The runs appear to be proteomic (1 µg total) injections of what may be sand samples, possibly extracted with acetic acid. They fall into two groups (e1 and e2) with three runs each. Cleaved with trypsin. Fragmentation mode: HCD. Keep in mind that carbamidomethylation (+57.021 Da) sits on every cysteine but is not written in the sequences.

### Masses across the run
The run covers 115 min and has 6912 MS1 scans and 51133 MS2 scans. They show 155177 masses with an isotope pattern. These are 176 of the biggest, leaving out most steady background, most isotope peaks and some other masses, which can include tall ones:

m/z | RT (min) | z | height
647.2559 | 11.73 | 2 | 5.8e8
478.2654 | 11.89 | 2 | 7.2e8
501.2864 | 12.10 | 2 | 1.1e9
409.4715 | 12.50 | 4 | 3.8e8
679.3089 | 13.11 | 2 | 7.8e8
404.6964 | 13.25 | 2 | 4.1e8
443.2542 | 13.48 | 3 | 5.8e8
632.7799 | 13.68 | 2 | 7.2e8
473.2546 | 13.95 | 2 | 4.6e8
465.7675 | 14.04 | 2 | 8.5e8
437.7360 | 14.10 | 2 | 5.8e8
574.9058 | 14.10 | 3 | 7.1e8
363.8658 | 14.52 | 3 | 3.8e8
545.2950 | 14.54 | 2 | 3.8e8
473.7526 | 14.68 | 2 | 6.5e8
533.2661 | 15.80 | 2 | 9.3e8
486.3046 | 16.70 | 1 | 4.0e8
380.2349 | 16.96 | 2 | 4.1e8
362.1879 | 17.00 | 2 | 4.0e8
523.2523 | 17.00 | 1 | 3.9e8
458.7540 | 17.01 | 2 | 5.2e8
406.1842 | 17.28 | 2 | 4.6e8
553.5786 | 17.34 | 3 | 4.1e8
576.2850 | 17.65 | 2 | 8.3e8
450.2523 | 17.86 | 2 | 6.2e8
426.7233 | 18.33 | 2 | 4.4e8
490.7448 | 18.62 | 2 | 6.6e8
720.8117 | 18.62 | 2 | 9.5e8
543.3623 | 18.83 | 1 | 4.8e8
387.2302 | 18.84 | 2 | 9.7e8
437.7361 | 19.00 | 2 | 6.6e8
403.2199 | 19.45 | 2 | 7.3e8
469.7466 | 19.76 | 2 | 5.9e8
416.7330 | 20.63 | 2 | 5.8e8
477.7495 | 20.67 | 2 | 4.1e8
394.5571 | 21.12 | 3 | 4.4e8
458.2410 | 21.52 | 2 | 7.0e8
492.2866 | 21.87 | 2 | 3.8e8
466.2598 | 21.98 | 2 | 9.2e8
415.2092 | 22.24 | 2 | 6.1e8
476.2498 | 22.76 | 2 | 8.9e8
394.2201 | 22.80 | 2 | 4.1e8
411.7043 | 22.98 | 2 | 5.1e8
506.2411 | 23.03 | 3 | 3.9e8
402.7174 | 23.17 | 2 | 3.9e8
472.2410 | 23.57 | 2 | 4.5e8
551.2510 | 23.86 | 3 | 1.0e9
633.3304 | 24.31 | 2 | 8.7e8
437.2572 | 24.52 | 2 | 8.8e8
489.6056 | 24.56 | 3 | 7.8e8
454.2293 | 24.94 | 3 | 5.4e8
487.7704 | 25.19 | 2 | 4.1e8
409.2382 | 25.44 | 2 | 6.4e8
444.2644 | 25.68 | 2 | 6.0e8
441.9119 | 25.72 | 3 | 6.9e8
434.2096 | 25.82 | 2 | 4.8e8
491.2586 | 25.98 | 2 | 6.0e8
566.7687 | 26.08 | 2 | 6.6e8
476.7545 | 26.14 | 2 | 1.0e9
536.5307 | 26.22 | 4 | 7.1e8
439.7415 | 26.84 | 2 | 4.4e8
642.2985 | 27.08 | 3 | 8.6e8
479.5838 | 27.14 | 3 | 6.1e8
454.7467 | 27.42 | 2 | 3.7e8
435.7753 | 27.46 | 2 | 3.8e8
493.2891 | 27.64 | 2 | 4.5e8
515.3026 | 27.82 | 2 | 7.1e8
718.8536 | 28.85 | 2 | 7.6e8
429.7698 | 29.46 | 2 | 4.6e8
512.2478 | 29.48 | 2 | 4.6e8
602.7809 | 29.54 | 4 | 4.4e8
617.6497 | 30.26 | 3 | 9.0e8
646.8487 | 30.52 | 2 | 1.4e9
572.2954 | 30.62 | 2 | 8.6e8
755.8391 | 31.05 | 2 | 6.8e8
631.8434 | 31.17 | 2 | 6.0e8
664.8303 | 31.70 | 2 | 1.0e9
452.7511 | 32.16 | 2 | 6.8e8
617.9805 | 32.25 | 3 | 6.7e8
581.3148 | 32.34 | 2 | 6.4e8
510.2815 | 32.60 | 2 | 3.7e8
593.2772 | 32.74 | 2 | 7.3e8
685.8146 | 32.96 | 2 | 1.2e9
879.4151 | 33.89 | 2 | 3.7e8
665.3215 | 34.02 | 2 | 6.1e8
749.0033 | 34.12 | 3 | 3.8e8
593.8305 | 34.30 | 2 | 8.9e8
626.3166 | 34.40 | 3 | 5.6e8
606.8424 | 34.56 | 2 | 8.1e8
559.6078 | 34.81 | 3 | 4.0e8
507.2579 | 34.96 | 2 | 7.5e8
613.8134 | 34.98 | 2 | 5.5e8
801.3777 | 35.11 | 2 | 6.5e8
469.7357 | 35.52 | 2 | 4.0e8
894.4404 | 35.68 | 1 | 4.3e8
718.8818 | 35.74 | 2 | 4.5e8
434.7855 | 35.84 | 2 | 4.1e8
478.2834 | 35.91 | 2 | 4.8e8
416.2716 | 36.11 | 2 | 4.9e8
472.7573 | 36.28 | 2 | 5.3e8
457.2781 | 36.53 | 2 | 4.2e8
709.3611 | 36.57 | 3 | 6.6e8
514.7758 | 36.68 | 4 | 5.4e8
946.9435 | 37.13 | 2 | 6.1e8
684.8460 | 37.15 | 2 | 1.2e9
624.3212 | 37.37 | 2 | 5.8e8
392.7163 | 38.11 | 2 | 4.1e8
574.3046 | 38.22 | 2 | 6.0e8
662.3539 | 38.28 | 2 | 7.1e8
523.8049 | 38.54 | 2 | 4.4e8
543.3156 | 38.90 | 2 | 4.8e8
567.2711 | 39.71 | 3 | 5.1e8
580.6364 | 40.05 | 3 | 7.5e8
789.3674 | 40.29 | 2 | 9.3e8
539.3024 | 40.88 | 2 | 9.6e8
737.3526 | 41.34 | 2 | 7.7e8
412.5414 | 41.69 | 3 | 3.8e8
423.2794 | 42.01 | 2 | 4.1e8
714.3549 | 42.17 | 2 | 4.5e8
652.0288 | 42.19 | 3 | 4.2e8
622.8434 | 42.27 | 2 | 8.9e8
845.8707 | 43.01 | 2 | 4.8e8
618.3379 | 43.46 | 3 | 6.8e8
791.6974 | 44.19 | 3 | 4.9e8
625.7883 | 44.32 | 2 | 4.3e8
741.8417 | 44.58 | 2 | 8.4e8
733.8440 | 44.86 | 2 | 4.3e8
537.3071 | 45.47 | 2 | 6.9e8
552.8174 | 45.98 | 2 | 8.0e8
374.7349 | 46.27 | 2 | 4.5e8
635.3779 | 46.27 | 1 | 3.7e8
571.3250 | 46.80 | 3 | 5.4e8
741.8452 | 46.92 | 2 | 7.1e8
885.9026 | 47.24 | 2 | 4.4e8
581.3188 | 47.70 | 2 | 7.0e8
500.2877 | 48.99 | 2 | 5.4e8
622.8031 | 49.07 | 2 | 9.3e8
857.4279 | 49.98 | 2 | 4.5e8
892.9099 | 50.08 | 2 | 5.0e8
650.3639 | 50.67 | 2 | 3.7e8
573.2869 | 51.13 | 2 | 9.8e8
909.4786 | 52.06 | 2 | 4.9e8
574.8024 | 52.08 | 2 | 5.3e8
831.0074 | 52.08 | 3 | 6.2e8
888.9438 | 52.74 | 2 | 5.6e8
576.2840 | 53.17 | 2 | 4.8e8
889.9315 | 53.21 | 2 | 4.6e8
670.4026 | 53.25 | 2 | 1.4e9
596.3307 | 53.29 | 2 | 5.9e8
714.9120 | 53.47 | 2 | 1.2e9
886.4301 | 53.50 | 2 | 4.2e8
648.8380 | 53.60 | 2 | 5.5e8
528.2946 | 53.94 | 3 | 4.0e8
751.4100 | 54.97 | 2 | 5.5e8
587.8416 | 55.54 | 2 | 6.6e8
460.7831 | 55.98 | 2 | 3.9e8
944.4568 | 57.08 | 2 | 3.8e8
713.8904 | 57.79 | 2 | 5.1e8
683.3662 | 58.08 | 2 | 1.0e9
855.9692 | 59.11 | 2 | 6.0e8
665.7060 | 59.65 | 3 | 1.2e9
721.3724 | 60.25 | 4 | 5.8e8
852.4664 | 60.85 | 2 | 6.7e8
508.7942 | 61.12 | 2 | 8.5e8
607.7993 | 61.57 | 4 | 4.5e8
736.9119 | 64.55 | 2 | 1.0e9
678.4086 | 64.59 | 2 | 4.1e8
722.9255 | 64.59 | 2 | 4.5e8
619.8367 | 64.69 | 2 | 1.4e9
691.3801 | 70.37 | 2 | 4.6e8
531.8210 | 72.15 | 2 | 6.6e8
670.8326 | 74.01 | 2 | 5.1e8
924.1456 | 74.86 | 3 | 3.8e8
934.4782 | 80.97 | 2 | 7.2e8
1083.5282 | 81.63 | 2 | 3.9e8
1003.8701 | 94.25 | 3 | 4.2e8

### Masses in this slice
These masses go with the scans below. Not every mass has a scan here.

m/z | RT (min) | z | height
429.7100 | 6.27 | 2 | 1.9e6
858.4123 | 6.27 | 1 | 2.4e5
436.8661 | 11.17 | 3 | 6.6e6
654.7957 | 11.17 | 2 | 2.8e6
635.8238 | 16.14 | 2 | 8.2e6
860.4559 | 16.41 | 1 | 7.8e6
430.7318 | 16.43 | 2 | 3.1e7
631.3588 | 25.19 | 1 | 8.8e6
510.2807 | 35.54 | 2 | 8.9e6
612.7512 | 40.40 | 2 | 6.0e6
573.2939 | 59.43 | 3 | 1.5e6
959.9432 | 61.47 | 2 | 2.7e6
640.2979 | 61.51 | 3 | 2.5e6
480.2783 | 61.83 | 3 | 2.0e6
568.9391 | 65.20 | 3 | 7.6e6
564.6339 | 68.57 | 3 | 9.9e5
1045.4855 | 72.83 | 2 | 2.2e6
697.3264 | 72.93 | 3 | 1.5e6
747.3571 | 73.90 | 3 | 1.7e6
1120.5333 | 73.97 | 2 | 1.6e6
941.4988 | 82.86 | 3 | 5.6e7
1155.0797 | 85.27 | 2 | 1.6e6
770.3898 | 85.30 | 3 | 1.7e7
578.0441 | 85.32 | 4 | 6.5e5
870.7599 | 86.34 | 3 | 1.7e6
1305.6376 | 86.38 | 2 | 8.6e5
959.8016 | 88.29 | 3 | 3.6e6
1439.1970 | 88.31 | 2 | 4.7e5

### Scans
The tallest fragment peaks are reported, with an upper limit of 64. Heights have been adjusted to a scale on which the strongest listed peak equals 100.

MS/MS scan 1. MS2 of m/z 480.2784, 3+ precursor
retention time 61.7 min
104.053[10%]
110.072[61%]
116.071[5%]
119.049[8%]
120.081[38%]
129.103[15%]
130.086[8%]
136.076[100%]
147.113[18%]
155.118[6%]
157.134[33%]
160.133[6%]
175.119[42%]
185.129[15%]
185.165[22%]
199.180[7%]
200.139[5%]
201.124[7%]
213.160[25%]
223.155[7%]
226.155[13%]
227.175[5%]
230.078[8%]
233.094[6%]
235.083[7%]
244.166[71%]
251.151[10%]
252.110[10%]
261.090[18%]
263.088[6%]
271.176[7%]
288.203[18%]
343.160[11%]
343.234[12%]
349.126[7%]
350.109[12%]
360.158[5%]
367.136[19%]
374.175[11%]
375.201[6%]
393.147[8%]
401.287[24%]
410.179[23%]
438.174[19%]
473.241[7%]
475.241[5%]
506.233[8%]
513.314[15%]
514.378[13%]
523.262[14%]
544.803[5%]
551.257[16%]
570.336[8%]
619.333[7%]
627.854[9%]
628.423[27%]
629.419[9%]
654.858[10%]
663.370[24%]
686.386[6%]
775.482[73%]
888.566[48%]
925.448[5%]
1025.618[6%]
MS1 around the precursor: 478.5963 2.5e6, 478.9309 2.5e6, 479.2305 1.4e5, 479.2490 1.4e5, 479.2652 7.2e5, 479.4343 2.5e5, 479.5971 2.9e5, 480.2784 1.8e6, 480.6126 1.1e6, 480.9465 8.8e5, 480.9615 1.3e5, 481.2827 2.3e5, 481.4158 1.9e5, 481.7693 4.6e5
Candidate peptides:
* LADNHLFNLLIR 99%
Ion assignments: H immonium at 110.072; F immonium at 120.081; a2 at 157.134; y1 at 175.119; b2 at 185.129; internal LL-CO at 199.180; internal HL-CO at 223.155; internal LL at 227.175; internal DN at 230.078; internal HL at 251.151; internal NH at 252.110; y2-NH3 at 271.176; y2 at 288.203; internal DNH at 367.136; internal LFN at 375.201; y3 at 401.287; internal ADNH at 438.174; y8 2+ at 513.314; y4 at 514.378; a5 at 523.262; b5 at 551.257; y9 2+ at 570.336; y10-NH3 2+ at 619.333; y10 2+ at 627.854; y5 at 628.423; y11-NH3 2+ at 654.858; y11 2+ at 663.370; y6 at 775.482; y7 at 888.566; b8 at 925.448; y8 at 1025.618

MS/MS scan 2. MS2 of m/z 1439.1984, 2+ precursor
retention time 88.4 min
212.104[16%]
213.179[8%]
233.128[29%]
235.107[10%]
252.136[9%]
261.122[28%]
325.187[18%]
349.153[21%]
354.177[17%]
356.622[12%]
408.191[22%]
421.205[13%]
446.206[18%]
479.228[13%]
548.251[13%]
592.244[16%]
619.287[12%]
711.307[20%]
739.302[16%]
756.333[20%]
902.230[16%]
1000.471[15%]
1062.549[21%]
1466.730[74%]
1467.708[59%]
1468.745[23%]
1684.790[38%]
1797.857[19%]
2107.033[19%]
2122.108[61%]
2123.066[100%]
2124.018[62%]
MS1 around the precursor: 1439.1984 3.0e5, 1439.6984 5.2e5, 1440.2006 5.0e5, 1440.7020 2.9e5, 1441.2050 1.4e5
Candidate peptides:
* AYNPYFPGGIISMPQQLFDEGIEYK 90%
Ion assignments: internal PGG at 212.104; b2 at 235.107; internal PGGI at 325.187; b3 at 349.153; internal PQQ at 354.177; internal PYF at 408.191; y3-H2O at 421.205; b4 at 446.206; b5-NH3 at 592.244; internal PYFPGG at 619.287; b6-NH3 at 739.302; b6 at 756.333; y8 at 1000.471; y12 at 1466.730; y14 at 1684.790; y15 at 1797.857

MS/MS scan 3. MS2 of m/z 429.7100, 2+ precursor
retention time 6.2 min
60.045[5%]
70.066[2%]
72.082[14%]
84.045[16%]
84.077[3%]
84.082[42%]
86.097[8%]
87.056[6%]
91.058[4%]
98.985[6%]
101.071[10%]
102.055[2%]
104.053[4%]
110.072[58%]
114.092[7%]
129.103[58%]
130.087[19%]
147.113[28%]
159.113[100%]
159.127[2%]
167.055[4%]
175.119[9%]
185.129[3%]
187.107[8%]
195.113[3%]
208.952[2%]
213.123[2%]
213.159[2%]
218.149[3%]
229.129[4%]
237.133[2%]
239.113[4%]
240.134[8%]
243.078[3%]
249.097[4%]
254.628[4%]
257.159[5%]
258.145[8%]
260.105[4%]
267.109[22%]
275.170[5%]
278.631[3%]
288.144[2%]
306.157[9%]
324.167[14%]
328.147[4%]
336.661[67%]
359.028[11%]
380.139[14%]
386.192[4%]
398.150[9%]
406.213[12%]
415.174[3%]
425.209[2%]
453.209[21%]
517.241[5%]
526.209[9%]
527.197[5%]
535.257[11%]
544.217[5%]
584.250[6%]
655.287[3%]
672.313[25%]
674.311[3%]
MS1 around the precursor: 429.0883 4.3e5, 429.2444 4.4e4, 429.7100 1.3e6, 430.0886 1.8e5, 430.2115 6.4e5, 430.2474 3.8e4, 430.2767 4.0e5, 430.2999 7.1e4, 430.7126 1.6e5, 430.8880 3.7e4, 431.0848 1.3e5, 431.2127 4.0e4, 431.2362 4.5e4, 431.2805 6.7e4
Candidate peptides:
* SVHEMQK 99%
Ion assignments: a1 at 60.045; V immonium at 72.082; E-H2O immonium at 84.045; K-NH3 immonium at 84.082; Q immonium at 101.071; E immonium at 102.055; M immonium at 104.053; H immonium at 110.072; y1-H2O at 129.103; y1-NH3 at 130.087; y1 at 147.113; a2 at 159.113; b2 at 187.107; internal VH at 237.133; internal HE-CO at 239.113; internal HE-H2O at 249.097; y2-H2O at 257.159; y2-NH3 at 258.145; internal MQ at 260.105; internal HE at 267.109; y2 at 275.170; b3-H2O at 306.157; b3 at 324.167; y5-NH3 2+ at 328.147; y5 2+ at 336.661; internal HEM-H2O at 380.139; y6 2+ at 386.192; internal HEM at 398.150; y3 at 406.213; b4 at 453.209; y4-H2O at 517.241; internal HEMQ at 526.209; y4 at 535.257; b5 at 584.250; y5-NH3 at 655.287; y5 at 672.313

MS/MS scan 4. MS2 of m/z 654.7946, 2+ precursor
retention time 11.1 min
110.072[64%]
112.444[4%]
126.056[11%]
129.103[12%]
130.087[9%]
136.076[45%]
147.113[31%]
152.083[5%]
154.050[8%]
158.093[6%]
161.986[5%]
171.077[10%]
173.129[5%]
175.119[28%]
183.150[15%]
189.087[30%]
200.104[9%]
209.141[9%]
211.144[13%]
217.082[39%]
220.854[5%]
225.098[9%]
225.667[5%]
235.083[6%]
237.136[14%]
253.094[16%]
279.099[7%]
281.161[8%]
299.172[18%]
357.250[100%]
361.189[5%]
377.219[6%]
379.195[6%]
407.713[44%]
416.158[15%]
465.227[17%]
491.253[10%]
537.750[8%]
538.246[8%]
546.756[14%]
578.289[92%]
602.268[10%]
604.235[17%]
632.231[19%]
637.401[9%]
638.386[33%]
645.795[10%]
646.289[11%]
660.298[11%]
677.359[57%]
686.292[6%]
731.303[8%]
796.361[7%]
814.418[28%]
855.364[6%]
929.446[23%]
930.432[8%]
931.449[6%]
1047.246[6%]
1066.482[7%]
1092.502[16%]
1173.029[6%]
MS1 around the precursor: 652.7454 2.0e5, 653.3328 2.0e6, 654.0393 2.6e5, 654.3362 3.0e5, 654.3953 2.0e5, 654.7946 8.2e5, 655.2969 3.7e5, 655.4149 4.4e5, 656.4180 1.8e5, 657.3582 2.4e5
Candidate peptides:
* SEYDHVSNTTR 99%
Ion assignments: H immonium at 110.072; Y immonium at 136.076; y1-NH3 at 158.093; y1 at 175.119; a2 at 189.087; internal HV-CO at 209.141; b2 at 217.082; internal DH-CO at 225.098; internal HV at 237.136; internal DH at 253.094; internal YD at 279.099; y3 at 377.219; y7 2+ at 407.713; internal YDH at 416.158; y8 2+ at 465.227; y4 at 491.253; y9-H2O 2+ at 537.750; y9-NH3 2+ at 538.246; y9 2+ at 546.756; y5 at 578.289; y10-H2O 2+ at 602.268; a5 at 604.235; b5 at 632.231; prec-H2O 2+ at 645.795; prec-NH3 2+ at 646.289; y6 at 677.359; b6 at 731.303; y7 at 814.418; y8 at 929.446; y9 at 1092.502

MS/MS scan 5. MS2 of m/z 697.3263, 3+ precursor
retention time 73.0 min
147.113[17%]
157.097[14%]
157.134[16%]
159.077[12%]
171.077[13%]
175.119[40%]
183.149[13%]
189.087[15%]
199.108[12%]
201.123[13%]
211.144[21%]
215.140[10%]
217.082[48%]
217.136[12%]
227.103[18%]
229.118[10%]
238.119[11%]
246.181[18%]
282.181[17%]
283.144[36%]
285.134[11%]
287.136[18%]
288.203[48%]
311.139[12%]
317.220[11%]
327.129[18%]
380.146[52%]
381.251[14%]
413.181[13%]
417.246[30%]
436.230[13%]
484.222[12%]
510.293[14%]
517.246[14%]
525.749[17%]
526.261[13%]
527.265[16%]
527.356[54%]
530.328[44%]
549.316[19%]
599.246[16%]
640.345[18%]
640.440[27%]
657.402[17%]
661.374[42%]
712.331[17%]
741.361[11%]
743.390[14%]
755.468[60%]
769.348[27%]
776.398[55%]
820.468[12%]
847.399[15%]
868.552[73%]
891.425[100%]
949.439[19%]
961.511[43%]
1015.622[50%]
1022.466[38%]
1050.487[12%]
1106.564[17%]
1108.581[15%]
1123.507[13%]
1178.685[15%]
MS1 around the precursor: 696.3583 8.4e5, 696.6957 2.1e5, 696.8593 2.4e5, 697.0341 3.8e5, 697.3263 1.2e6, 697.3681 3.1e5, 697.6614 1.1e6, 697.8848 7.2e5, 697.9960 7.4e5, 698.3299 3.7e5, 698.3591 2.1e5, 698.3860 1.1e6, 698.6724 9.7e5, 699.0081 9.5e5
Candidate peptides:
* LPEWADGPTTMDDMIELR 99%
Ion assignments: y1 at 175.119; a2 at 183.149; b2 at 211.144; y2 at 288.203; internal PEW at 413.181; y3 at 417.246; internal PEWA at 484.222; b4 at 526.261; y4 at 530.328; internal PEWAD at 599.246; y5 at 661.374; b6 at 712.331; a7 at 741.361; b7 at 769.348; y6 at 776.398; y7 at 891.425; b9-H2O at 949.439; y8 at 1022.466; b10-H2O at 1050.487; y9 at 1123.507

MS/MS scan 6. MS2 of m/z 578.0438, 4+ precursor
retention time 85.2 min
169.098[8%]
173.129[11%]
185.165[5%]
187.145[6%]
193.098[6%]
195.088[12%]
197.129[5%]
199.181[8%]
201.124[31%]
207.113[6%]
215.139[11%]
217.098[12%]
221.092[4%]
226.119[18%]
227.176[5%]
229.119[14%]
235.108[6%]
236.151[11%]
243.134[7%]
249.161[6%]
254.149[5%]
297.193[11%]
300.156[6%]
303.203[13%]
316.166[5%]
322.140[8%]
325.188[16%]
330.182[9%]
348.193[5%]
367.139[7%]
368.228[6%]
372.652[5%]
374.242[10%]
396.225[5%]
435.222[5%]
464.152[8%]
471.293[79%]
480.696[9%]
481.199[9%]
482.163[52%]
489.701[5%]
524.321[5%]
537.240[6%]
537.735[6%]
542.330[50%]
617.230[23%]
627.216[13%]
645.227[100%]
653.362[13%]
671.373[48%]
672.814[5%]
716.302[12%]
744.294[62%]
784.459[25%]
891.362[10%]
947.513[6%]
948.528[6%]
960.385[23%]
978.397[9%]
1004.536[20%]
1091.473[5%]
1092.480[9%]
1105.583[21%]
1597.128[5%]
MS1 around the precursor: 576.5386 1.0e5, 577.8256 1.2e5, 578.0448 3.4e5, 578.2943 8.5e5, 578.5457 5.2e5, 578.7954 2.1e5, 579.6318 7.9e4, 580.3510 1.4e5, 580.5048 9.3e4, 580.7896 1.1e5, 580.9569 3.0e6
Candidate peptides:
* HGGDDYVFSLLTGYLEAPAGVK 99%
Ion assignments: internal AP at 169.098; internal SL-CO at 173.129; internal LT-CO at 187.145; internal GY-CO at 193.098; b2 at 195.088; internal LT-H2O at 197.129; internal LL-CO at 199.181; internal SL at 201.124; internal FS-CO at 207.113; internal LT at 215.139; internal FS-H2O at 217.098; internal GY at 221.092; internal PAG at 226.119; internal LL at 227.176; internal FS at 235.108; y5 2+ at 236.151; internal LE at 243.134; y3 at 303.203; internal TGY at 322.140; internal PAGV at 325.188; internal FSL-H2O at 330.182; internal FSL at 348.193; b4 at 367.139; b7 2+ at 372.652; y4 at 374.242; internal LTGY at 435.222; b5-H2O at 464.152; y5 at 471.293; b9-H2O 2+ at 480.696; b9-H2O 2+ isotope at 481.199; b5 at 482.163; b9 2+ at 489.701; b10-H2O 2+ at 537.240; y6 at 542.330; a6 at 617.230; b6-H2O at 627.216; b6 at 645.227; y7-H2O at 653.362; y7 at 671.373; b13-H2O 2+ at 672.814; a7 at 716.302; b7 at 744.294; y8 at 784.459; b8 at 891.362; y9 at 947.513; b9-H2O at 960.385; b9 at 978.397; y10 at 1004.536; b10 at 1091.473; y11 at 1105.583

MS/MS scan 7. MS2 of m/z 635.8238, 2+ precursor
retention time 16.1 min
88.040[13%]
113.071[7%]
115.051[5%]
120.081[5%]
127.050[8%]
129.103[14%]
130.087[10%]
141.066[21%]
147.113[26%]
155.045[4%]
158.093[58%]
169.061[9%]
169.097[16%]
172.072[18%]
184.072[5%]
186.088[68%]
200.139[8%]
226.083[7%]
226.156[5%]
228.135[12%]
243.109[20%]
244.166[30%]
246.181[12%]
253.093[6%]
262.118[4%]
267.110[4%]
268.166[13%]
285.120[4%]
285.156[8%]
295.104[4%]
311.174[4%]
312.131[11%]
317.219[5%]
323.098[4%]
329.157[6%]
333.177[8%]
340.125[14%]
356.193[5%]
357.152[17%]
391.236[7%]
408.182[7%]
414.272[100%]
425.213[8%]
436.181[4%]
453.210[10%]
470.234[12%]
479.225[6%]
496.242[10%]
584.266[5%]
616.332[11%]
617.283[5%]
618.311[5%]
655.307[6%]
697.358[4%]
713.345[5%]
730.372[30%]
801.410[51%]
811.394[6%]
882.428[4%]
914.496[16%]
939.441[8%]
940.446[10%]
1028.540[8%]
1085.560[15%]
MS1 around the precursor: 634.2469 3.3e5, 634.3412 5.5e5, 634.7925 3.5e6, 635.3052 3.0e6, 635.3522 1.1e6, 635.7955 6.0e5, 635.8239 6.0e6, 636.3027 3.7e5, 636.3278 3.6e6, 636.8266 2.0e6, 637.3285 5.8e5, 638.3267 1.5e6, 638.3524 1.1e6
Candidate peptides:
* NAGNLANSDPAVK 99%
Ion assignments: D immonium at 88.040; y1-H2O at 129.103; y1-NH3 at 130.087; y1 at 147.113; a2 at 158.093; b2-NH3 at 169.061; internal PA at 169.097; internal GN at 172.072; b2 at 186.088; internal NL-CO at 200.139; b3-NH3 at 226.083; internal NL at 228.135; b3 at 243.109; y2 at 246.181; internal PAV at 268.166; internal GNL at 285.156; y3 at 317.219; a4 at 329.157; b4-NH3 at 340.125; internal AGNL at 356.193; b4 at 357.152; y4 at 414.272; b5-NH3 at 453.210; b5 at 470.234; y6 at 616.332; y7-NH3 at 713.345; y7 at 730.372; y8 at 801.410; y9 at 914.496; y10 at 1028.540; y11 at 1085.560

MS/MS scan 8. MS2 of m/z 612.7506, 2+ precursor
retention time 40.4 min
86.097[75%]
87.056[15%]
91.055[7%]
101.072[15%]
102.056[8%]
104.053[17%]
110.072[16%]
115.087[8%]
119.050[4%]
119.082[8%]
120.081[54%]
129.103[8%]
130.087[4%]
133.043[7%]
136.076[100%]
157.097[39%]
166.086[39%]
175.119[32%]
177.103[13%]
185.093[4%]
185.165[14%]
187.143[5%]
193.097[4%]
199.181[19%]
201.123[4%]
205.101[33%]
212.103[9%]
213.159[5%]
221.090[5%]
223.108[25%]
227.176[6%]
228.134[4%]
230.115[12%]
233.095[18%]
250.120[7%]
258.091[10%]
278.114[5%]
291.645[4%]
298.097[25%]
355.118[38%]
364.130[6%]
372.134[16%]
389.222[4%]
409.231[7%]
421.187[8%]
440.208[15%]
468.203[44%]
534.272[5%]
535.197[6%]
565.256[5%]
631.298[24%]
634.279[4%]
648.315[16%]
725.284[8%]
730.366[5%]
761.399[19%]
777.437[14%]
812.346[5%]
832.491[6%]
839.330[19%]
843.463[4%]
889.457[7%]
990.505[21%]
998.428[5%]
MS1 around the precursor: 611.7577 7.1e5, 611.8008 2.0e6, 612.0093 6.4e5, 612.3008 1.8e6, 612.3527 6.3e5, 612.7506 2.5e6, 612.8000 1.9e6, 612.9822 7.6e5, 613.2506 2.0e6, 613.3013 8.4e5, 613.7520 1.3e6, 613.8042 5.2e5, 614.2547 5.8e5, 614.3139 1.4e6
Candidate peptides:
* CHGLPCNYGF 99%
Ion assignments: L/I immonium at 86.097; N immonium at 87.056; H immonium at 110.072; F immonium at 120.081; a1 at 133.043; Y immonium at 136.076; y1 at 166.086; internal YG-CO at 193.097; internal YG at 221.090; y2 at 223.108; internal NY-CO at 250.120; internal PC at 258.091; internal NY at 278.114; b2 at 298.097; b3 at 355.118; internal PCN at 372.134; a4 at 440.208; b4 at 468.203; internal PCNY at 535.197; b5 at 565.256; b6 at 725.284; b7 at 839.330

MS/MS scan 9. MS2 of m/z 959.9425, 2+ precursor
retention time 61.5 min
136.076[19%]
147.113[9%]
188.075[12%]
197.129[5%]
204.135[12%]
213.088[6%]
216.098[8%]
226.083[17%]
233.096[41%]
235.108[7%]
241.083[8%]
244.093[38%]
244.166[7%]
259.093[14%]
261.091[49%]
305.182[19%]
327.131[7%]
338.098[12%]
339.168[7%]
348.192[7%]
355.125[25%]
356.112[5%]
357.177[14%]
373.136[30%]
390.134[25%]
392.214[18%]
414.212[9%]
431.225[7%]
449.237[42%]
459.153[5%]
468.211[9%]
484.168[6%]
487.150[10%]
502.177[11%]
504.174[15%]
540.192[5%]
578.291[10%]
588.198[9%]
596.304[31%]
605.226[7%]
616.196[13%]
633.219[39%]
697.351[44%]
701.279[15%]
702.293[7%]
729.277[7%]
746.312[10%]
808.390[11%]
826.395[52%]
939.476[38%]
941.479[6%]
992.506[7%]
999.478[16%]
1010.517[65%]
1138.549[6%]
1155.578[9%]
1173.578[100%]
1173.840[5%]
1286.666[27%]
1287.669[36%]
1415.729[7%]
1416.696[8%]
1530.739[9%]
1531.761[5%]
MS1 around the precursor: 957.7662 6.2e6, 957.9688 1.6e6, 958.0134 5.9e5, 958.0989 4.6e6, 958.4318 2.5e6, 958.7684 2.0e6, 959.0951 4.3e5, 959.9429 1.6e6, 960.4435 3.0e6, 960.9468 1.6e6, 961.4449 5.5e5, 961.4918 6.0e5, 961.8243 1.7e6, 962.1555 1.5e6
Candidate peptides:
* MEENEIYAIETFGSTGK 99%
Ion assignments: Y immonium at 136.076; y1 at 147.113; y2 at 204.135; internal EN-CO at 216.098; internal EN-H2O at 226.083; a2 at 233.096; internal YA at 235.108; internal EE-H2O at 241.083; internal EN at 244.093; internal EE at 259.093; b2 at 261.091; y3 at 305.182; internal NEI-H2O at 339.168; internal IYA at 348.192; internal EEN-H2O at 355.125; internal NEI at 357.177; internal EEN at 373.136; b3 at 390.134; y4 at 392.214; y5-H2O at 431.225; y5 at 449.237; b4-NH3 at 487.150; internal EENE at 502.177; b4 at 504.174; y6-H2O at 578.291; y6 at 596.304; a5 at 605.226; b5-NH3 at 616.196; b5 at 633.219; y7 at 697.351; b6-NH3 at 729.277; b6 at 746.312; y8-H2O at 808.390; y8 at 826.395; y9 at 939.476; y10-H2O at 992.506; y10 at 1010.517; y11-H2O at 1155.578; y11 at 1173.578; y12 at 1286.666; y12 isotope at 1287.669

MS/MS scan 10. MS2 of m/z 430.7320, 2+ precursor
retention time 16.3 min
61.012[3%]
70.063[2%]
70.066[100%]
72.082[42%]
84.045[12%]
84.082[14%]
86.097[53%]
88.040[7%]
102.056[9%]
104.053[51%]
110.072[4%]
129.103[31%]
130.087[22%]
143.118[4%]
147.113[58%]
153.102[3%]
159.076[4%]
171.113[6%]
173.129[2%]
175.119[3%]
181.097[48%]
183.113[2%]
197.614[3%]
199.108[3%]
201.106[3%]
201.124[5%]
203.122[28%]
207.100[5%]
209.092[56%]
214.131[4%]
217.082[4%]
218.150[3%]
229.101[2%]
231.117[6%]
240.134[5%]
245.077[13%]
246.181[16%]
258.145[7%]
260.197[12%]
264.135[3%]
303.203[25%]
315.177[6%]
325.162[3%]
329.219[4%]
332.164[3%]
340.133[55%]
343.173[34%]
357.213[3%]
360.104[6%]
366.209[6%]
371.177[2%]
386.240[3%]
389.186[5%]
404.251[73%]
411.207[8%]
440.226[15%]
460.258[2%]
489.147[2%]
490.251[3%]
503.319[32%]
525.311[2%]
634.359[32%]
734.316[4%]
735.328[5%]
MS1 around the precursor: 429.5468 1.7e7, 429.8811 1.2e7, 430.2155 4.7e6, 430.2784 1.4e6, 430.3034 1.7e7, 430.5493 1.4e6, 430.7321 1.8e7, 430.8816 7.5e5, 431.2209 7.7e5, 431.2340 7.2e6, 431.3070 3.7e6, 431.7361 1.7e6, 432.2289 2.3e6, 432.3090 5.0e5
Candidate peptides:
* EPMVTGVK 99%
Ion assignments: P immonium at 70.066; V immonium at 72.082; E-H2O immonium at 84.045; K-NH3 immonium at 84.082; a1 at 102.056; M immonium at 104.053; y1-H2O at 129.103; y1-NH3 at 130.087; y1 at 147.113; internal TG at 159.076; internal VT-CO at 173.129; internal VT-H2O at 183.113; a2 at 199.108; internal PM-CO at 201.106; internal VT at 201.124; internal MV-CO at 203.122; b2-H2O at 209.092; internal PM at 229.101; internal MV at 231.117; internal VTG-H2O at 240.134; y2 at 246.181; internal VTG at 258.145; y3 at 303.203; internal MVT at 332.164; b3-H2O at 340.133; internal VTGV at 357.213; y7 2+ at 366.209; y4-H2O at 386.240; internal MVTG at 389.186; y4 at 404.251; y5 at 503.319; y6 at 634.359

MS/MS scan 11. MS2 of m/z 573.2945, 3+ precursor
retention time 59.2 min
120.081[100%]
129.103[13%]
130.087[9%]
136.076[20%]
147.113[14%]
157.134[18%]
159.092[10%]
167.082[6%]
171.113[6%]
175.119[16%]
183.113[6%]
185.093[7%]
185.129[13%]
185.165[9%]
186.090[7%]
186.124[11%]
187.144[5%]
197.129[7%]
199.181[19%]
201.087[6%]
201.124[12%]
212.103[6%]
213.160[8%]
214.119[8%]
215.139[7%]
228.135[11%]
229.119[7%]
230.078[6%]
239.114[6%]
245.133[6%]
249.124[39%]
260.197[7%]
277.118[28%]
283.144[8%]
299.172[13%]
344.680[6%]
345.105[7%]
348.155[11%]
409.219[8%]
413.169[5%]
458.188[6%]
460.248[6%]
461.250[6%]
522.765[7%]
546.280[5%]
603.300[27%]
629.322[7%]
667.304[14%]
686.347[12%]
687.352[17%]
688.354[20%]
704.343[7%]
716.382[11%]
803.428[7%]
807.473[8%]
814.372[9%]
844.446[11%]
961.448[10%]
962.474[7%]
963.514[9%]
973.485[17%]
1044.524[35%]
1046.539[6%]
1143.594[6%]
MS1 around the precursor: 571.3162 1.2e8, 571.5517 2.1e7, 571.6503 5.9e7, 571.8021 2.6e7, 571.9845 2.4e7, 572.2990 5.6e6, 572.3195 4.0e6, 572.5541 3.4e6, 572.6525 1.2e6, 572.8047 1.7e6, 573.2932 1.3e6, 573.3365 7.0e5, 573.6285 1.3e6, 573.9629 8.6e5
Candidate peptides:
* FEALNVAEQIGHFSR 99%
Ion assignments: F immonium at 120.081; internal AL-CO at 157.134; internal VA at 171.113; y1 at 175.119; internal AL at 185.129; internal NV-CO at 186.124; internal EA at 201.087; internal NV at 214.119; internal LN at 228.135; a2 at 249.124; b2 at 277.118; internal ALN at 299.172; b3 at 348.155; y3 at 409.219; y9 2+ at 522.765; y4 at 546.280; y5 at 603.300; y11 2+ at 629.322; y6 at 716.382; y7 at 844.446; y8 at 973.485; y9 at 1044.524; y10 at 1143.594

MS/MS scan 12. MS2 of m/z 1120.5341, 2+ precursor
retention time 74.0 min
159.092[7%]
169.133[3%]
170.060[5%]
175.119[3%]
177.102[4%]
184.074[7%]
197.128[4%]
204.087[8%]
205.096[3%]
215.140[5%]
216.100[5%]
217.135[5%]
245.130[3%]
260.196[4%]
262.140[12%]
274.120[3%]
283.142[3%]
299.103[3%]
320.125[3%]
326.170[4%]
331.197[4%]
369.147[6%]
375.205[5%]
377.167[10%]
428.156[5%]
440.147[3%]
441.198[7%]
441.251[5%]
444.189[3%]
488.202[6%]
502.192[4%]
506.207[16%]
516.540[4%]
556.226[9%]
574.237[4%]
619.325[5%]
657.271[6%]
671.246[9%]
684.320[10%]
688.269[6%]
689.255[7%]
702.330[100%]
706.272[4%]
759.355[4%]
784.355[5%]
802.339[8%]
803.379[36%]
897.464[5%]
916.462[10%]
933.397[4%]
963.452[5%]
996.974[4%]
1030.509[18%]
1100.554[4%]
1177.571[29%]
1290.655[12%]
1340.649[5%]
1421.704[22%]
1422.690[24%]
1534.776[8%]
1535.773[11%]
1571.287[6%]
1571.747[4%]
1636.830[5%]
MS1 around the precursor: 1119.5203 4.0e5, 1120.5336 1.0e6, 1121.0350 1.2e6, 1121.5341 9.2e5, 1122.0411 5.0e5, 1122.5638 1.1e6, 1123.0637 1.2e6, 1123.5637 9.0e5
Candidate peptides:
* GFDGNNTIMLFNITPVEDDK 99%
Ion assignments: internal PV-CO at 169.133; a2 at 177.102; internal PV at 197.128; b2 at 205.096; internal TI at 215.140; internal NT at 216.100; internal IM-CO at 217.135; internal IM at 245.130; y2 at 262.140; b3 at 320.125; internal PVE at 326.170; internal LFN at 375.205; y3 at 377.167; internal PVED at 441.198; y4-H2O at 488.202; y4 at 506.207; internal PVEDD at 556.226; y6-H2O at 684.320; b7-H2O at 688.269; b7-NH3 at 689.255; y6 at 702.330; b7 at 706.272; b8-NH3 at 802.339; y7 at 803.379; y8 at 916.462; y9 at 1030.509; y10 at 1177.571; y11 at 1290.655; y12 at 1421.704; y13 at 1534.776; y13 isotope at 1535.773

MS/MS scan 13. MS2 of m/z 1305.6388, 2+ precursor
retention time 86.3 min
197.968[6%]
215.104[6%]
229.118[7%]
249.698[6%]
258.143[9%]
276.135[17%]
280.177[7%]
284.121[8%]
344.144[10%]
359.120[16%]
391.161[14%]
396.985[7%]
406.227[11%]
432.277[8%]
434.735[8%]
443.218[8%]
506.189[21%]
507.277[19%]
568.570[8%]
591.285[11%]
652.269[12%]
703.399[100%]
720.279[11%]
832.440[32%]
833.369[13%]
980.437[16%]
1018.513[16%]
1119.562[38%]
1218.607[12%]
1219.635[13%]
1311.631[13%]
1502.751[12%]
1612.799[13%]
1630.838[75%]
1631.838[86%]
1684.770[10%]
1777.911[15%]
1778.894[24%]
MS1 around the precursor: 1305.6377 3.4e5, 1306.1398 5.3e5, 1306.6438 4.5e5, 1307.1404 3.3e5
Candidate peptides:
* DVFQDDLFPDSLVTWEPVTTGTK 90%
Ion assignments: b2 at 215.104; internal DL at 229.118; internal FQ at 276.135; internal DDL at 344.144; internal QDD at 359.120; internal FQD at 391.161; y4 at 406.227; internal FQDD at 506.189; y5 at 507.277; y7 at 703.399; b6 at 720.279; y8 at 832.440; b7 at 833.369; b8 at 980.437; y9 at 1018.513; y10 at 1119.562; y15-H2O at 1612.799; y15 at 1630.838; y15 isotope at 1631.838; y16 at 1777.911

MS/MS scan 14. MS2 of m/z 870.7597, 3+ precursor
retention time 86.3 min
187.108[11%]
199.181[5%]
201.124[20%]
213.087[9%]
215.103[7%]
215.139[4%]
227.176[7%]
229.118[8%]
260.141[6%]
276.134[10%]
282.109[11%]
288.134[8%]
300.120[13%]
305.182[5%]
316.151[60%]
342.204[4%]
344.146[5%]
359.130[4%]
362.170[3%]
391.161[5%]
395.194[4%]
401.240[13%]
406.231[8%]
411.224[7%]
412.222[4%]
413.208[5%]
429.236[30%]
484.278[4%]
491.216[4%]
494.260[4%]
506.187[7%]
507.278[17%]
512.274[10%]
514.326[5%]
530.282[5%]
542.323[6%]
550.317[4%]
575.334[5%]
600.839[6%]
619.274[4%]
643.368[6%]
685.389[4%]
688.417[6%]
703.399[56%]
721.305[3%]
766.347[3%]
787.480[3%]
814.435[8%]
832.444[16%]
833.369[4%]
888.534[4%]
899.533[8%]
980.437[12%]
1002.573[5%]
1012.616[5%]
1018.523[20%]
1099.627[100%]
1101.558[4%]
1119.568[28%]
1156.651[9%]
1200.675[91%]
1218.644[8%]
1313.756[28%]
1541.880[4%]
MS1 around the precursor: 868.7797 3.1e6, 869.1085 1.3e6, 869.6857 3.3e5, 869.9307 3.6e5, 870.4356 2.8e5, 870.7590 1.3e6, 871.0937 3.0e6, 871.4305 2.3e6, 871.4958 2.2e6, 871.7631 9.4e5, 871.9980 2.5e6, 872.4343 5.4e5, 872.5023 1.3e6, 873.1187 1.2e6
Same neutral mass as scan 13, in a different charge state and at about the same time. Recurring here: that scan's b7, b8, y4, y5, y7, y8, y9 and y10.
Candidate peptides:
* DVFQDDLFPDSLVTWEPVTTGTK 99%
Ion assignments: a2 at 187.108; b2 at 215.103; internal PDS-H2O at 282.109; internal PDS at 300.120; y3 at 305.182; internal DSL at 316.151; internal DDL at 344.146; b3 at 362.170; internal FQD at 391.161; internal SLVT at 401.240; y4 at 406.231; internal DDLF at 491.216; internal FQDD at 506.187; y5 at 507.278; internal PDSLV at 512.274; y7-H2O at 685.389; y7 at 703.399; y8-H2O at 814.435; y8 at 832.444; b7 at 833.369; b8 at 980.437; y9 at 1018.523; y10-H2O at 1101.558; y10 at 1119.568; y11 at 1218.644

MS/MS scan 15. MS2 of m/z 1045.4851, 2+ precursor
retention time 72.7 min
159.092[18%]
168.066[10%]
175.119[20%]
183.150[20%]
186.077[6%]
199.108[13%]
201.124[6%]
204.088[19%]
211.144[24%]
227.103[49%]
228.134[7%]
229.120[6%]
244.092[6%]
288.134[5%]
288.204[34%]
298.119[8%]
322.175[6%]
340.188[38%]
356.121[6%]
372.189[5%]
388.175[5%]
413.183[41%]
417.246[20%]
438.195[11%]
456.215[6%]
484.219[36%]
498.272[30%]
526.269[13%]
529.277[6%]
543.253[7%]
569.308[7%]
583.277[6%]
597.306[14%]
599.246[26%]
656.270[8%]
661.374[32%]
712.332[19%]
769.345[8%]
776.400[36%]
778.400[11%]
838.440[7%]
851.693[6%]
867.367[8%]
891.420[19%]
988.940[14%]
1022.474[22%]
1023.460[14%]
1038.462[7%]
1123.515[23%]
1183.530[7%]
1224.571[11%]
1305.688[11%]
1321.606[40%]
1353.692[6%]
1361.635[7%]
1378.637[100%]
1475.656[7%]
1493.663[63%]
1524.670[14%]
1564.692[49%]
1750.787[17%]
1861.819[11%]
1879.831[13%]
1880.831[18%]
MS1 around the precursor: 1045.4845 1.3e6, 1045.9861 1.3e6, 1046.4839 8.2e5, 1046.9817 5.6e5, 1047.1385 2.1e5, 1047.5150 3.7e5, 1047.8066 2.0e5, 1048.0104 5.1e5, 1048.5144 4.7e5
The same neutral mass as scan 5, in a different charge state and at about the same time. Recurring here: scan 5's y1, y2, y3, y5, y6, y7, y8 and y9.
Candidate peptides:
* LPEWADGPTTMDDMIELR 99%
Ion assignments: W immonium at 159.092; y1 at 175.119; a2 at 183.150; internal PT at 199.108; b2 at 211.144; internal PE at 227.103; internal ADG at 244.092; y2 at 288.204; b3-H2O at 322.175; b3 at 340.188; internal PEW at 413.183; y3 at 417.246; internal PEWA at 484.219; a4 at 498.272; b4 at 526.269; a5 at 569.308; b5 at 597.306; internal PEWAD at 599.246; internal PEWADG at 656.270; y5 at 661.374; b6 at 712.332; b7 at 769.345; y6 at 776.400; y15-NH3 2+ at 867.367; y7 at 891.420; y17 2+ at 988.940; y8 at 1022.474; y9 at 1123.515; y10 at 1224.571; y11 at 1321.606; y12 at 1378.637; y13-H2O at 1475.656; y13 at 1493.663; y14 at 1564.692; y15 at 1750.787; y16-H2O at 1861.819; y16 at 1879.831; y16 isotope at 1880.831

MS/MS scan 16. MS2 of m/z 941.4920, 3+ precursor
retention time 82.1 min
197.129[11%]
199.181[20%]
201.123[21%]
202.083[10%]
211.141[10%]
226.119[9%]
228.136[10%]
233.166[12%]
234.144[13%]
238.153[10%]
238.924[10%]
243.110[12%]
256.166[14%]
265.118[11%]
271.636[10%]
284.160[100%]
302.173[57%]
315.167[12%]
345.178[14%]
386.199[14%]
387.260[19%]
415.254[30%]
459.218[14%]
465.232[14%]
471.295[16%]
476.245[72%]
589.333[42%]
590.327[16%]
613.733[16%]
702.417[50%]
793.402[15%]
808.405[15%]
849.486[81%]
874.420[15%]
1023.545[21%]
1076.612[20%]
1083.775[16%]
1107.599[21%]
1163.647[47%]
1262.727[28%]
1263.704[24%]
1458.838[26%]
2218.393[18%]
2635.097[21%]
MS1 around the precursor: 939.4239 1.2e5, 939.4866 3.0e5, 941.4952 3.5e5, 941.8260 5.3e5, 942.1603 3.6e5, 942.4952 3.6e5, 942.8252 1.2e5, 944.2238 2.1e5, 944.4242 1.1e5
Candidate peptides:
* STLIYDGSSLTSATYVSNLFLLNQSK 90%
Ion assignments: internal SL at 201.123; internal SN at 202.083; internal NL at 228.136; y2 at 234.144; internal NQ at 243.110; internal TY at 265.118; b3-H2O at 284.160; b3 at 302.173; internal SNL at 315.167; y3-NH3 at 345.178; a4 at 387.260; b4 at 415.254; y4-NH3 at 459.218; y4 at 476.245; y5 at 589.333; y6 at 702.417; y7 at 849.486; y9 at 1076.612; y10 at 1163.647; y11 at 1262.727

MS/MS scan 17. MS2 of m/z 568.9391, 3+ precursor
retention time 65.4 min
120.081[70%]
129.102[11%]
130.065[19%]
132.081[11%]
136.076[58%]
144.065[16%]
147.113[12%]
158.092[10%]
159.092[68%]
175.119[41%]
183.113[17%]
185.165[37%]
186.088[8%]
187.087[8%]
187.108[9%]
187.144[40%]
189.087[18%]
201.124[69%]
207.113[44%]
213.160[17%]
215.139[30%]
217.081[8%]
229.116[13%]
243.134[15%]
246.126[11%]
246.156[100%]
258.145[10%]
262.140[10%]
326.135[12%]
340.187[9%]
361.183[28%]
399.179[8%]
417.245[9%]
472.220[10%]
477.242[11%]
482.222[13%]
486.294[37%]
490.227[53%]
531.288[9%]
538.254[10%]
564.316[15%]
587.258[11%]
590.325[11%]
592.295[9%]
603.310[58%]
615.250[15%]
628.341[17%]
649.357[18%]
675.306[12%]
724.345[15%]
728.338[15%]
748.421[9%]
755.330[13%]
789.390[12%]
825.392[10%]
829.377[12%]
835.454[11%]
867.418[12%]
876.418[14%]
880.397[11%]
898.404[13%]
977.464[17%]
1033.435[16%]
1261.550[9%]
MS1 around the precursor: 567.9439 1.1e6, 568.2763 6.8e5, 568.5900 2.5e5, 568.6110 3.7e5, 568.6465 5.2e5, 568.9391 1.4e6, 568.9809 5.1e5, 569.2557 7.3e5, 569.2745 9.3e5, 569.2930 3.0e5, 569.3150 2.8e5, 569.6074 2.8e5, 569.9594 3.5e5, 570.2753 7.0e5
Candidate peptides:
* DTFNHLTSWLEDAR 99%
Ion assignments: F immonium at 120.081; y1-NH3 at 158.092; W immonium at 159.092; y1 at 175.119; internal LT-CO at 187.144; a2 at 189.087; internal LT at 215.139; b2 at 217.081; internal LE at 243.134; y2 at 246.156; y3 at 361.183; internal FNH at 399.179; y4-H2O at 472.220; y4 at 490.227; a5 at 587.258; y5 at 603.310; b5 at 615.250; b6 at 728.338; y6 at 789.390; b7 at 829.377; y7 at 876.418; b8-H2O at 898.404; y8 at 977.464

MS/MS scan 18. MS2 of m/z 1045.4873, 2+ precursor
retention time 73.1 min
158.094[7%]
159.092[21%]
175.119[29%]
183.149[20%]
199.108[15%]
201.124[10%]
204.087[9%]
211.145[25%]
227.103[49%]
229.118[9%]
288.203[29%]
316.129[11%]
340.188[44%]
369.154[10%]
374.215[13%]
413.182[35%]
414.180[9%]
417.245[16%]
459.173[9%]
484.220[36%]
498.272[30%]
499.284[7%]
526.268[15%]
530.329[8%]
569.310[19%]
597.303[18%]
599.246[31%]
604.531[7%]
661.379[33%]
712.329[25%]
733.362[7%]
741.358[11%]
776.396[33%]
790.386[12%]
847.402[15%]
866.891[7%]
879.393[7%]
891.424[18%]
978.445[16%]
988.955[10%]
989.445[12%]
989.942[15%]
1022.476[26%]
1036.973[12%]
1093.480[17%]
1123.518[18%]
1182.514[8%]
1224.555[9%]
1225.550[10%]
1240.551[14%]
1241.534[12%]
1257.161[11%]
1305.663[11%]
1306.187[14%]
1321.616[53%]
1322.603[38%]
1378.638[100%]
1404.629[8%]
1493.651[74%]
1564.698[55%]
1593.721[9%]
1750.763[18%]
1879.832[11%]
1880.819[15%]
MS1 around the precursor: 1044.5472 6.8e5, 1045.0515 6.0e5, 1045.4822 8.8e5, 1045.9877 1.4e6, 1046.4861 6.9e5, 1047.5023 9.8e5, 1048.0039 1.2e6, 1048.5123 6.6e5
Same neutral mass as scan 5, at another charge and at about the same time. Shared peaks include scan 5's y2, y3, y4, y5, y6, y7, y8 and y9.
Candidate peptides:
* LPEWADGPTTMDDMIELR 99%
Ion assignments: y1-NH3 at 158.094; W immonium at 159.092; y1 at 175.119; a2 at 183.149; internal PT at 199.108; b2 at 211.145; internal PE at 227.103; y2 at 288.203; internal EW at 316.129; b3 at 340.188; internal PEW at 413.182; y3 at 417.245; internal PEWA at 484.220; a4 at 498.272; b4 at 526.268; y4 at 530.329; a5 at 569.310; b5 at 597.303; internal PEWAD at 599.246; y5 at 661.379; b6 at 712.329; y6 at 776.396; y15-H2O 2+ at 866.891; y7 at 891.424; y17 2+ at 988.955; y8 at 1022.476; prec-NH3 2+ at 1036.973; y9 at 1123.518; y10 at 1224.555; y10 isotope at 1225.550; y11 at 1321.616; y12 at 1378.638; y13 at 1493.651; y14 at 1564.698; y15 at 1750.763; y16 at 1879.832

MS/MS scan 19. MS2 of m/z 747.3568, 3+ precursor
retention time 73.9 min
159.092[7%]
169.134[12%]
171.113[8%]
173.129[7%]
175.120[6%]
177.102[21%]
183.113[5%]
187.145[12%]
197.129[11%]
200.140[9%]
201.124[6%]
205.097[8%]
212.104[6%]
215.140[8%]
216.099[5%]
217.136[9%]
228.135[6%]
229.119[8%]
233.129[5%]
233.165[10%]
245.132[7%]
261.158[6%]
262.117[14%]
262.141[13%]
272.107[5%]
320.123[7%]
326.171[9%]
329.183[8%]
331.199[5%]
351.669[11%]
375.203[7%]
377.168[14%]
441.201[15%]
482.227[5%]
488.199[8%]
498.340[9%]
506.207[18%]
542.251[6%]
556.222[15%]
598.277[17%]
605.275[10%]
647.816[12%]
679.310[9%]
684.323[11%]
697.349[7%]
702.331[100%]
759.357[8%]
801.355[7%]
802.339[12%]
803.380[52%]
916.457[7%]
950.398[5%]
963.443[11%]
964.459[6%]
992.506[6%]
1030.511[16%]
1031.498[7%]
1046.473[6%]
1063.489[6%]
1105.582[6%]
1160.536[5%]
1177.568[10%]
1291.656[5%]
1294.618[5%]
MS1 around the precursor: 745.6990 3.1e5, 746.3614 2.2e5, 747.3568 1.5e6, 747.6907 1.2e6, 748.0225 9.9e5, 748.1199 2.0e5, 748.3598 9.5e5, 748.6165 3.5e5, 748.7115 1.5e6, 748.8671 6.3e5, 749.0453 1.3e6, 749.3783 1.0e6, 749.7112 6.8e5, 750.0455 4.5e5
The same neutral mass as scan 12, in a different charge state and at about the same time. The peaks in common include that scan's y2, y3, y4, y6, y7, y8, y9 and y10.
Candidate peptides:
* GFDGNNTIMLFNITPVEDDK 99%
Ion assignments: internal PV-CO at 169.134; a2 at 177.102; internal TI-CO at 187.145; internal PV at 197.129; internal NI-CO at 200.140; internal VE-CO at 201.124; b2 at 205.097; internal TI at 215.140; internal NT at 216.099; internal IM-CO at 217.136; internal NI at 228.135; internal VE at 229.119; internal LF-CO at 233.165; internal IM at 245.132; internal LF at 261.158; internal FN at 262.117; y2 at 262.141; b3 at 320.123; internal PVE at 326.171; internal NTI at 329.183; y6 2+ at 351.669; internal LFN at 375.203; y3 at 377.168; internal PVED at 441.201; y4-H2O at 488.199; y4 at 506.207; internal PVEDD at 556.222; y5 at 605.275; y6-H2O at 684.323; y6 at 702.331; b8-H2O at 801.355; b8-NH3 at 802.339; y7 at 803.380; y8 at 916.457; b9 at 950.398; y9 at 1030.511; b10-NH3 at 1046.473; b10 at 1063.489; y10-NH3 at 1160.536; y10 at 1177.568

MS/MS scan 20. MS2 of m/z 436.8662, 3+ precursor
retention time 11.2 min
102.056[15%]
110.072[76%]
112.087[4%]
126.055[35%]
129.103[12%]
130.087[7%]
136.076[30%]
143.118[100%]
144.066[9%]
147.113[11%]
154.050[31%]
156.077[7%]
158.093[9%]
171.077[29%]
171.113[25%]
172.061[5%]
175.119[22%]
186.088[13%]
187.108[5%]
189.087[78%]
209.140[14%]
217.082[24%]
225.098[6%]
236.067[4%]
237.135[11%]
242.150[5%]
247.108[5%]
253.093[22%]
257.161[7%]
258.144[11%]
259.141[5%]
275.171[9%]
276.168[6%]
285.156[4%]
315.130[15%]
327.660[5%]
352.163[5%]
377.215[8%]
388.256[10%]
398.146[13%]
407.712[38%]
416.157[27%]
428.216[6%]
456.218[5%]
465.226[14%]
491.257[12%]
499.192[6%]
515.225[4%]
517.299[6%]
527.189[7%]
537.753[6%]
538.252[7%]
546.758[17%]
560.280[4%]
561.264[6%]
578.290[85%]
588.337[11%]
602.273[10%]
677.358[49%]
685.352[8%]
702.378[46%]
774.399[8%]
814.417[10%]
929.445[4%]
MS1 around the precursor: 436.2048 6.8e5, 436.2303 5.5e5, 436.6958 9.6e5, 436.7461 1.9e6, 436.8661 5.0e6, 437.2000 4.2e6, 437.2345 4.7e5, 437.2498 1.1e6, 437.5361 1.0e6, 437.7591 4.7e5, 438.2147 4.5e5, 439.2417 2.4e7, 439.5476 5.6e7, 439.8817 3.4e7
The same neutral mass as scan 4, at another charge and at about the same time. Recurring here: scan 4's y4, y5, y6, y7, y7 2+, y8, y8 2+ and y9 2+.
Candidate peptides:
* SEYDHVSNTTR 99%
Ion assignments: E immonium at 102.056; H immonium at 110.072; R-NH3 immonium at 112.087; Y immonium at 136.076; y1-NH3 at 158.093; y1 at 175.119; internal VS at 187.108; a2 at 189.087; internal HV-CO at 209.140; b2 at 217.082; internal DH-CO at 225.098; internal HV at 237.135; internal DH at 253.093; y2-NH3 at 259.141; y2 at 276.168; internal DHV at 352.163; y3 at 377.215; y7 2+ at 407.712; internal YDH at 416.157; y8-H2O 2+ at 456.218; y8 2+ at 465.226; y4 at 491.257; internal YDHV at 515.225; y9-H2O 2+ at 537.753; y9-H2O 2+ isotope at 538.252; y9 2+ at 546.758; y5-H2O at 560.280; y5-NH3 at 561.264; y5 at 578.290; y10-H2O 2+ at 602.273; y6 at 677.358; y7 at 814.417; y8 at 929.445
Probably co-isolated: AVNAELQK (2+), giving y1 at 147.113; b2 at 171.113; y2 at 275.171; b3 at 285.156; y3 at 388.256; y4 at 517.299; y5 at 588.337; y6 at 702.378

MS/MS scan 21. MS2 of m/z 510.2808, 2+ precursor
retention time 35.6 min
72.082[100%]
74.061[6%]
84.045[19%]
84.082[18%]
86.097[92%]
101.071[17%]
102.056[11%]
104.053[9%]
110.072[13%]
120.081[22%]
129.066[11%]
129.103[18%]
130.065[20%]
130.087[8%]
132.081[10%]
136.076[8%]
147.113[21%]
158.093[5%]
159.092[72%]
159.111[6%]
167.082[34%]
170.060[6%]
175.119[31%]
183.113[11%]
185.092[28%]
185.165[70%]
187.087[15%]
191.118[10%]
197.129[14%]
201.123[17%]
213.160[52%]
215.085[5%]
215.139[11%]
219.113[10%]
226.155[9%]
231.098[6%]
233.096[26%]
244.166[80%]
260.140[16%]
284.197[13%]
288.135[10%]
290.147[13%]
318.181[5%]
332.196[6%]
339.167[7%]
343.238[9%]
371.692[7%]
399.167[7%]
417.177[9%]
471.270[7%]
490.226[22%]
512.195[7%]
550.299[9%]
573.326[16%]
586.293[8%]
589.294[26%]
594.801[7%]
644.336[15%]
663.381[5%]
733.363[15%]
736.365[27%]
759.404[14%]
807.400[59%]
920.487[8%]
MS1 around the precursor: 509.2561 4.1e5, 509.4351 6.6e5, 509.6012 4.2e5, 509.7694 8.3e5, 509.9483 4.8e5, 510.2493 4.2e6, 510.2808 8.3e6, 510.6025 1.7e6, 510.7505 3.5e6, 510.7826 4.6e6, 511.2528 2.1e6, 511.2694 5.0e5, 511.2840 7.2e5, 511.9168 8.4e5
Candidate peptides:
* VLAFVAEDR 99%
Ion assignments: V immonium at 72.082; E-H2O immonium at 84.045; L/I immonium at 86.097; E immonium at 102.056; F immonium at 120.081; y1-NH3 at 158.093; y1 at 175.119; a2 at 185.165; internal AF-CO at 191.118; b2 at 213.160; internal AF at 219.113; b3 at 284.197; y2 at 290.147; internal AFV at 318.181; internal LAF at 332.196; y4 at 490.226; y5 at 589.294; y6 at 736.365; y7 at 807.400; y8 at 920.487

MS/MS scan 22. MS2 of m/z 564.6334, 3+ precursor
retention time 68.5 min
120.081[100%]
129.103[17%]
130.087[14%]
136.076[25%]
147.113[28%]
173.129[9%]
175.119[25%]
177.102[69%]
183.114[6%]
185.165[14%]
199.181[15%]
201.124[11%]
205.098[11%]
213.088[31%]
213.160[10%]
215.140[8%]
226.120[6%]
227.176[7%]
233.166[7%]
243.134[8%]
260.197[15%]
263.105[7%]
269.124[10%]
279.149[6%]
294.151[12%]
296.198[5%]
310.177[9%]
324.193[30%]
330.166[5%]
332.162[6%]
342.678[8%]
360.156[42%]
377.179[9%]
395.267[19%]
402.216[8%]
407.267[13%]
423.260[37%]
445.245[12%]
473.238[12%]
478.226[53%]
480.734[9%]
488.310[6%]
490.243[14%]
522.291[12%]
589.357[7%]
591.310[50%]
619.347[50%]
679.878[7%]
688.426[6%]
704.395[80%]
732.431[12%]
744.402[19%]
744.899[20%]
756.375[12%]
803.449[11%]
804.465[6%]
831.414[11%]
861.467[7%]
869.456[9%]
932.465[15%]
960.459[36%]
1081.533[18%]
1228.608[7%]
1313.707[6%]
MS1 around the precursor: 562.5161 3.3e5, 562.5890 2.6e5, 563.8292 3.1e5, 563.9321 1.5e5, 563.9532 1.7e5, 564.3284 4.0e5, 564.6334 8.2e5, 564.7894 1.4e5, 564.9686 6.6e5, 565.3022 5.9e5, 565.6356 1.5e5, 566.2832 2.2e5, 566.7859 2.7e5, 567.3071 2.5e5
Candidate peptides:
* GFERPPFELPDFIK 99%
Ion assignments: F immonium at 120.081; y1-H2O at 129.103; y1-NH3 at 130.087; y1 at 147.113; a2 at 177.102; b2 at 205.098; y2 at 260.197; b5 2+ at 294.151; y5 2+ at 310.177; b6 2+ at 342.678; internal PDF at 360.156; y3 at 407.267; internal LPDF at 473.238; b8 2+ at 480.734; b4 at 490.243; y4 at 522.291; y5 at 619.347; y11 2+ at 679.878; y6 at 732.431; y12 2+ at 744.402; y12 2+ isotope at 744.899; b7 at 831.414; y7 at 861.467; a8 at 932.465; b8 at 960.459

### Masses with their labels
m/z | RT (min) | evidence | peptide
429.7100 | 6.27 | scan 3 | SVHEMQK
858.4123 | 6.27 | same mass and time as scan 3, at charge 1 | SVHEMQK
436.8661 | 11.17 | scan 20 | SEYDHVSNTTR
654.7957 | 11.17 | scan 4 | SEYDHVSNTTR
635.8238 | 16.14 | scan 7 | NAGNLANSDPAVK
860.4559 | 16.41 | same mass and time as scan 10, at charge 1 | EPMVTGVK
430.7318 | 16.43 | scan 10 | EPMVTGVK
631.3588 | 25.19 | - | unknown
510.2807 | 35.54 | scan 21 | VLAFVAEDR
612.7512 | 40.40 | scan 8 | CHGLPCNYGF
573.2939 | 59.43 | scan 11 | FEALNVAEQIGHFSR
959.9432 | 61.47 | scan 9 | MEENEIYAIETFGSTGK
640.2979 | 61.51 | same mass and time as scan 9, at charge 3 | MEENEIYAIETFGSTGK
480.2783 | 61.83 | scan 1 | LADNHLFNLLIR
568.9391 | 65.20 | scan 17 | DTFNHLTSWLEDAR
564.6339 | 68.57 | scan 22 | GFERPPFELPDFIK
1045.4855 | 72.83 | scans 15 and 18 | LPEWADGPTTMDDMIELR
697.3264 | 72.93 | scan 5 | LPEWADGPTTMDDMIELR
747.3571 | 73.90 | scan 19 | GFDGNNTIMLFNITPVEDDK
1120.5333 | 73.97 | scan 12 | GFDGNNTIMLFNITPVEDDK
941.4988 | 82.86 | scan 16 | STLIYDGSSLTSATYVSNLFLLNQSK
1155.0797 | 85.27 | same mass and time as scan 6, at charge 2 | HGGDDYVFSLLTGYLEAPAGVK
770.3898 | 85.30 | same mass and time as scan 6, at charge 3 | HGGDDYVFSLLTGYLEAPAGVK
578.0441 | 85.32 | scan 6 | HGGDDYVFSLLTGYLEAPAGVK
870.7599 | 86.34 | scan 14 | DVFQDDLFPDSLVTWEPVTTGTK
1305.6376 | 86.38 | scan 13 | DVFQDDLFPDSLVTWEPVTTGTK
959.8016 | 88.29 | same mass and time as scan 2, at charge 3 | AYNPYFPGGIISMPQQLFDEGIEYK
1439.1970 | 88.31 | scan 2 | AYNPYFPGGIISMPQQLFDEGIEYK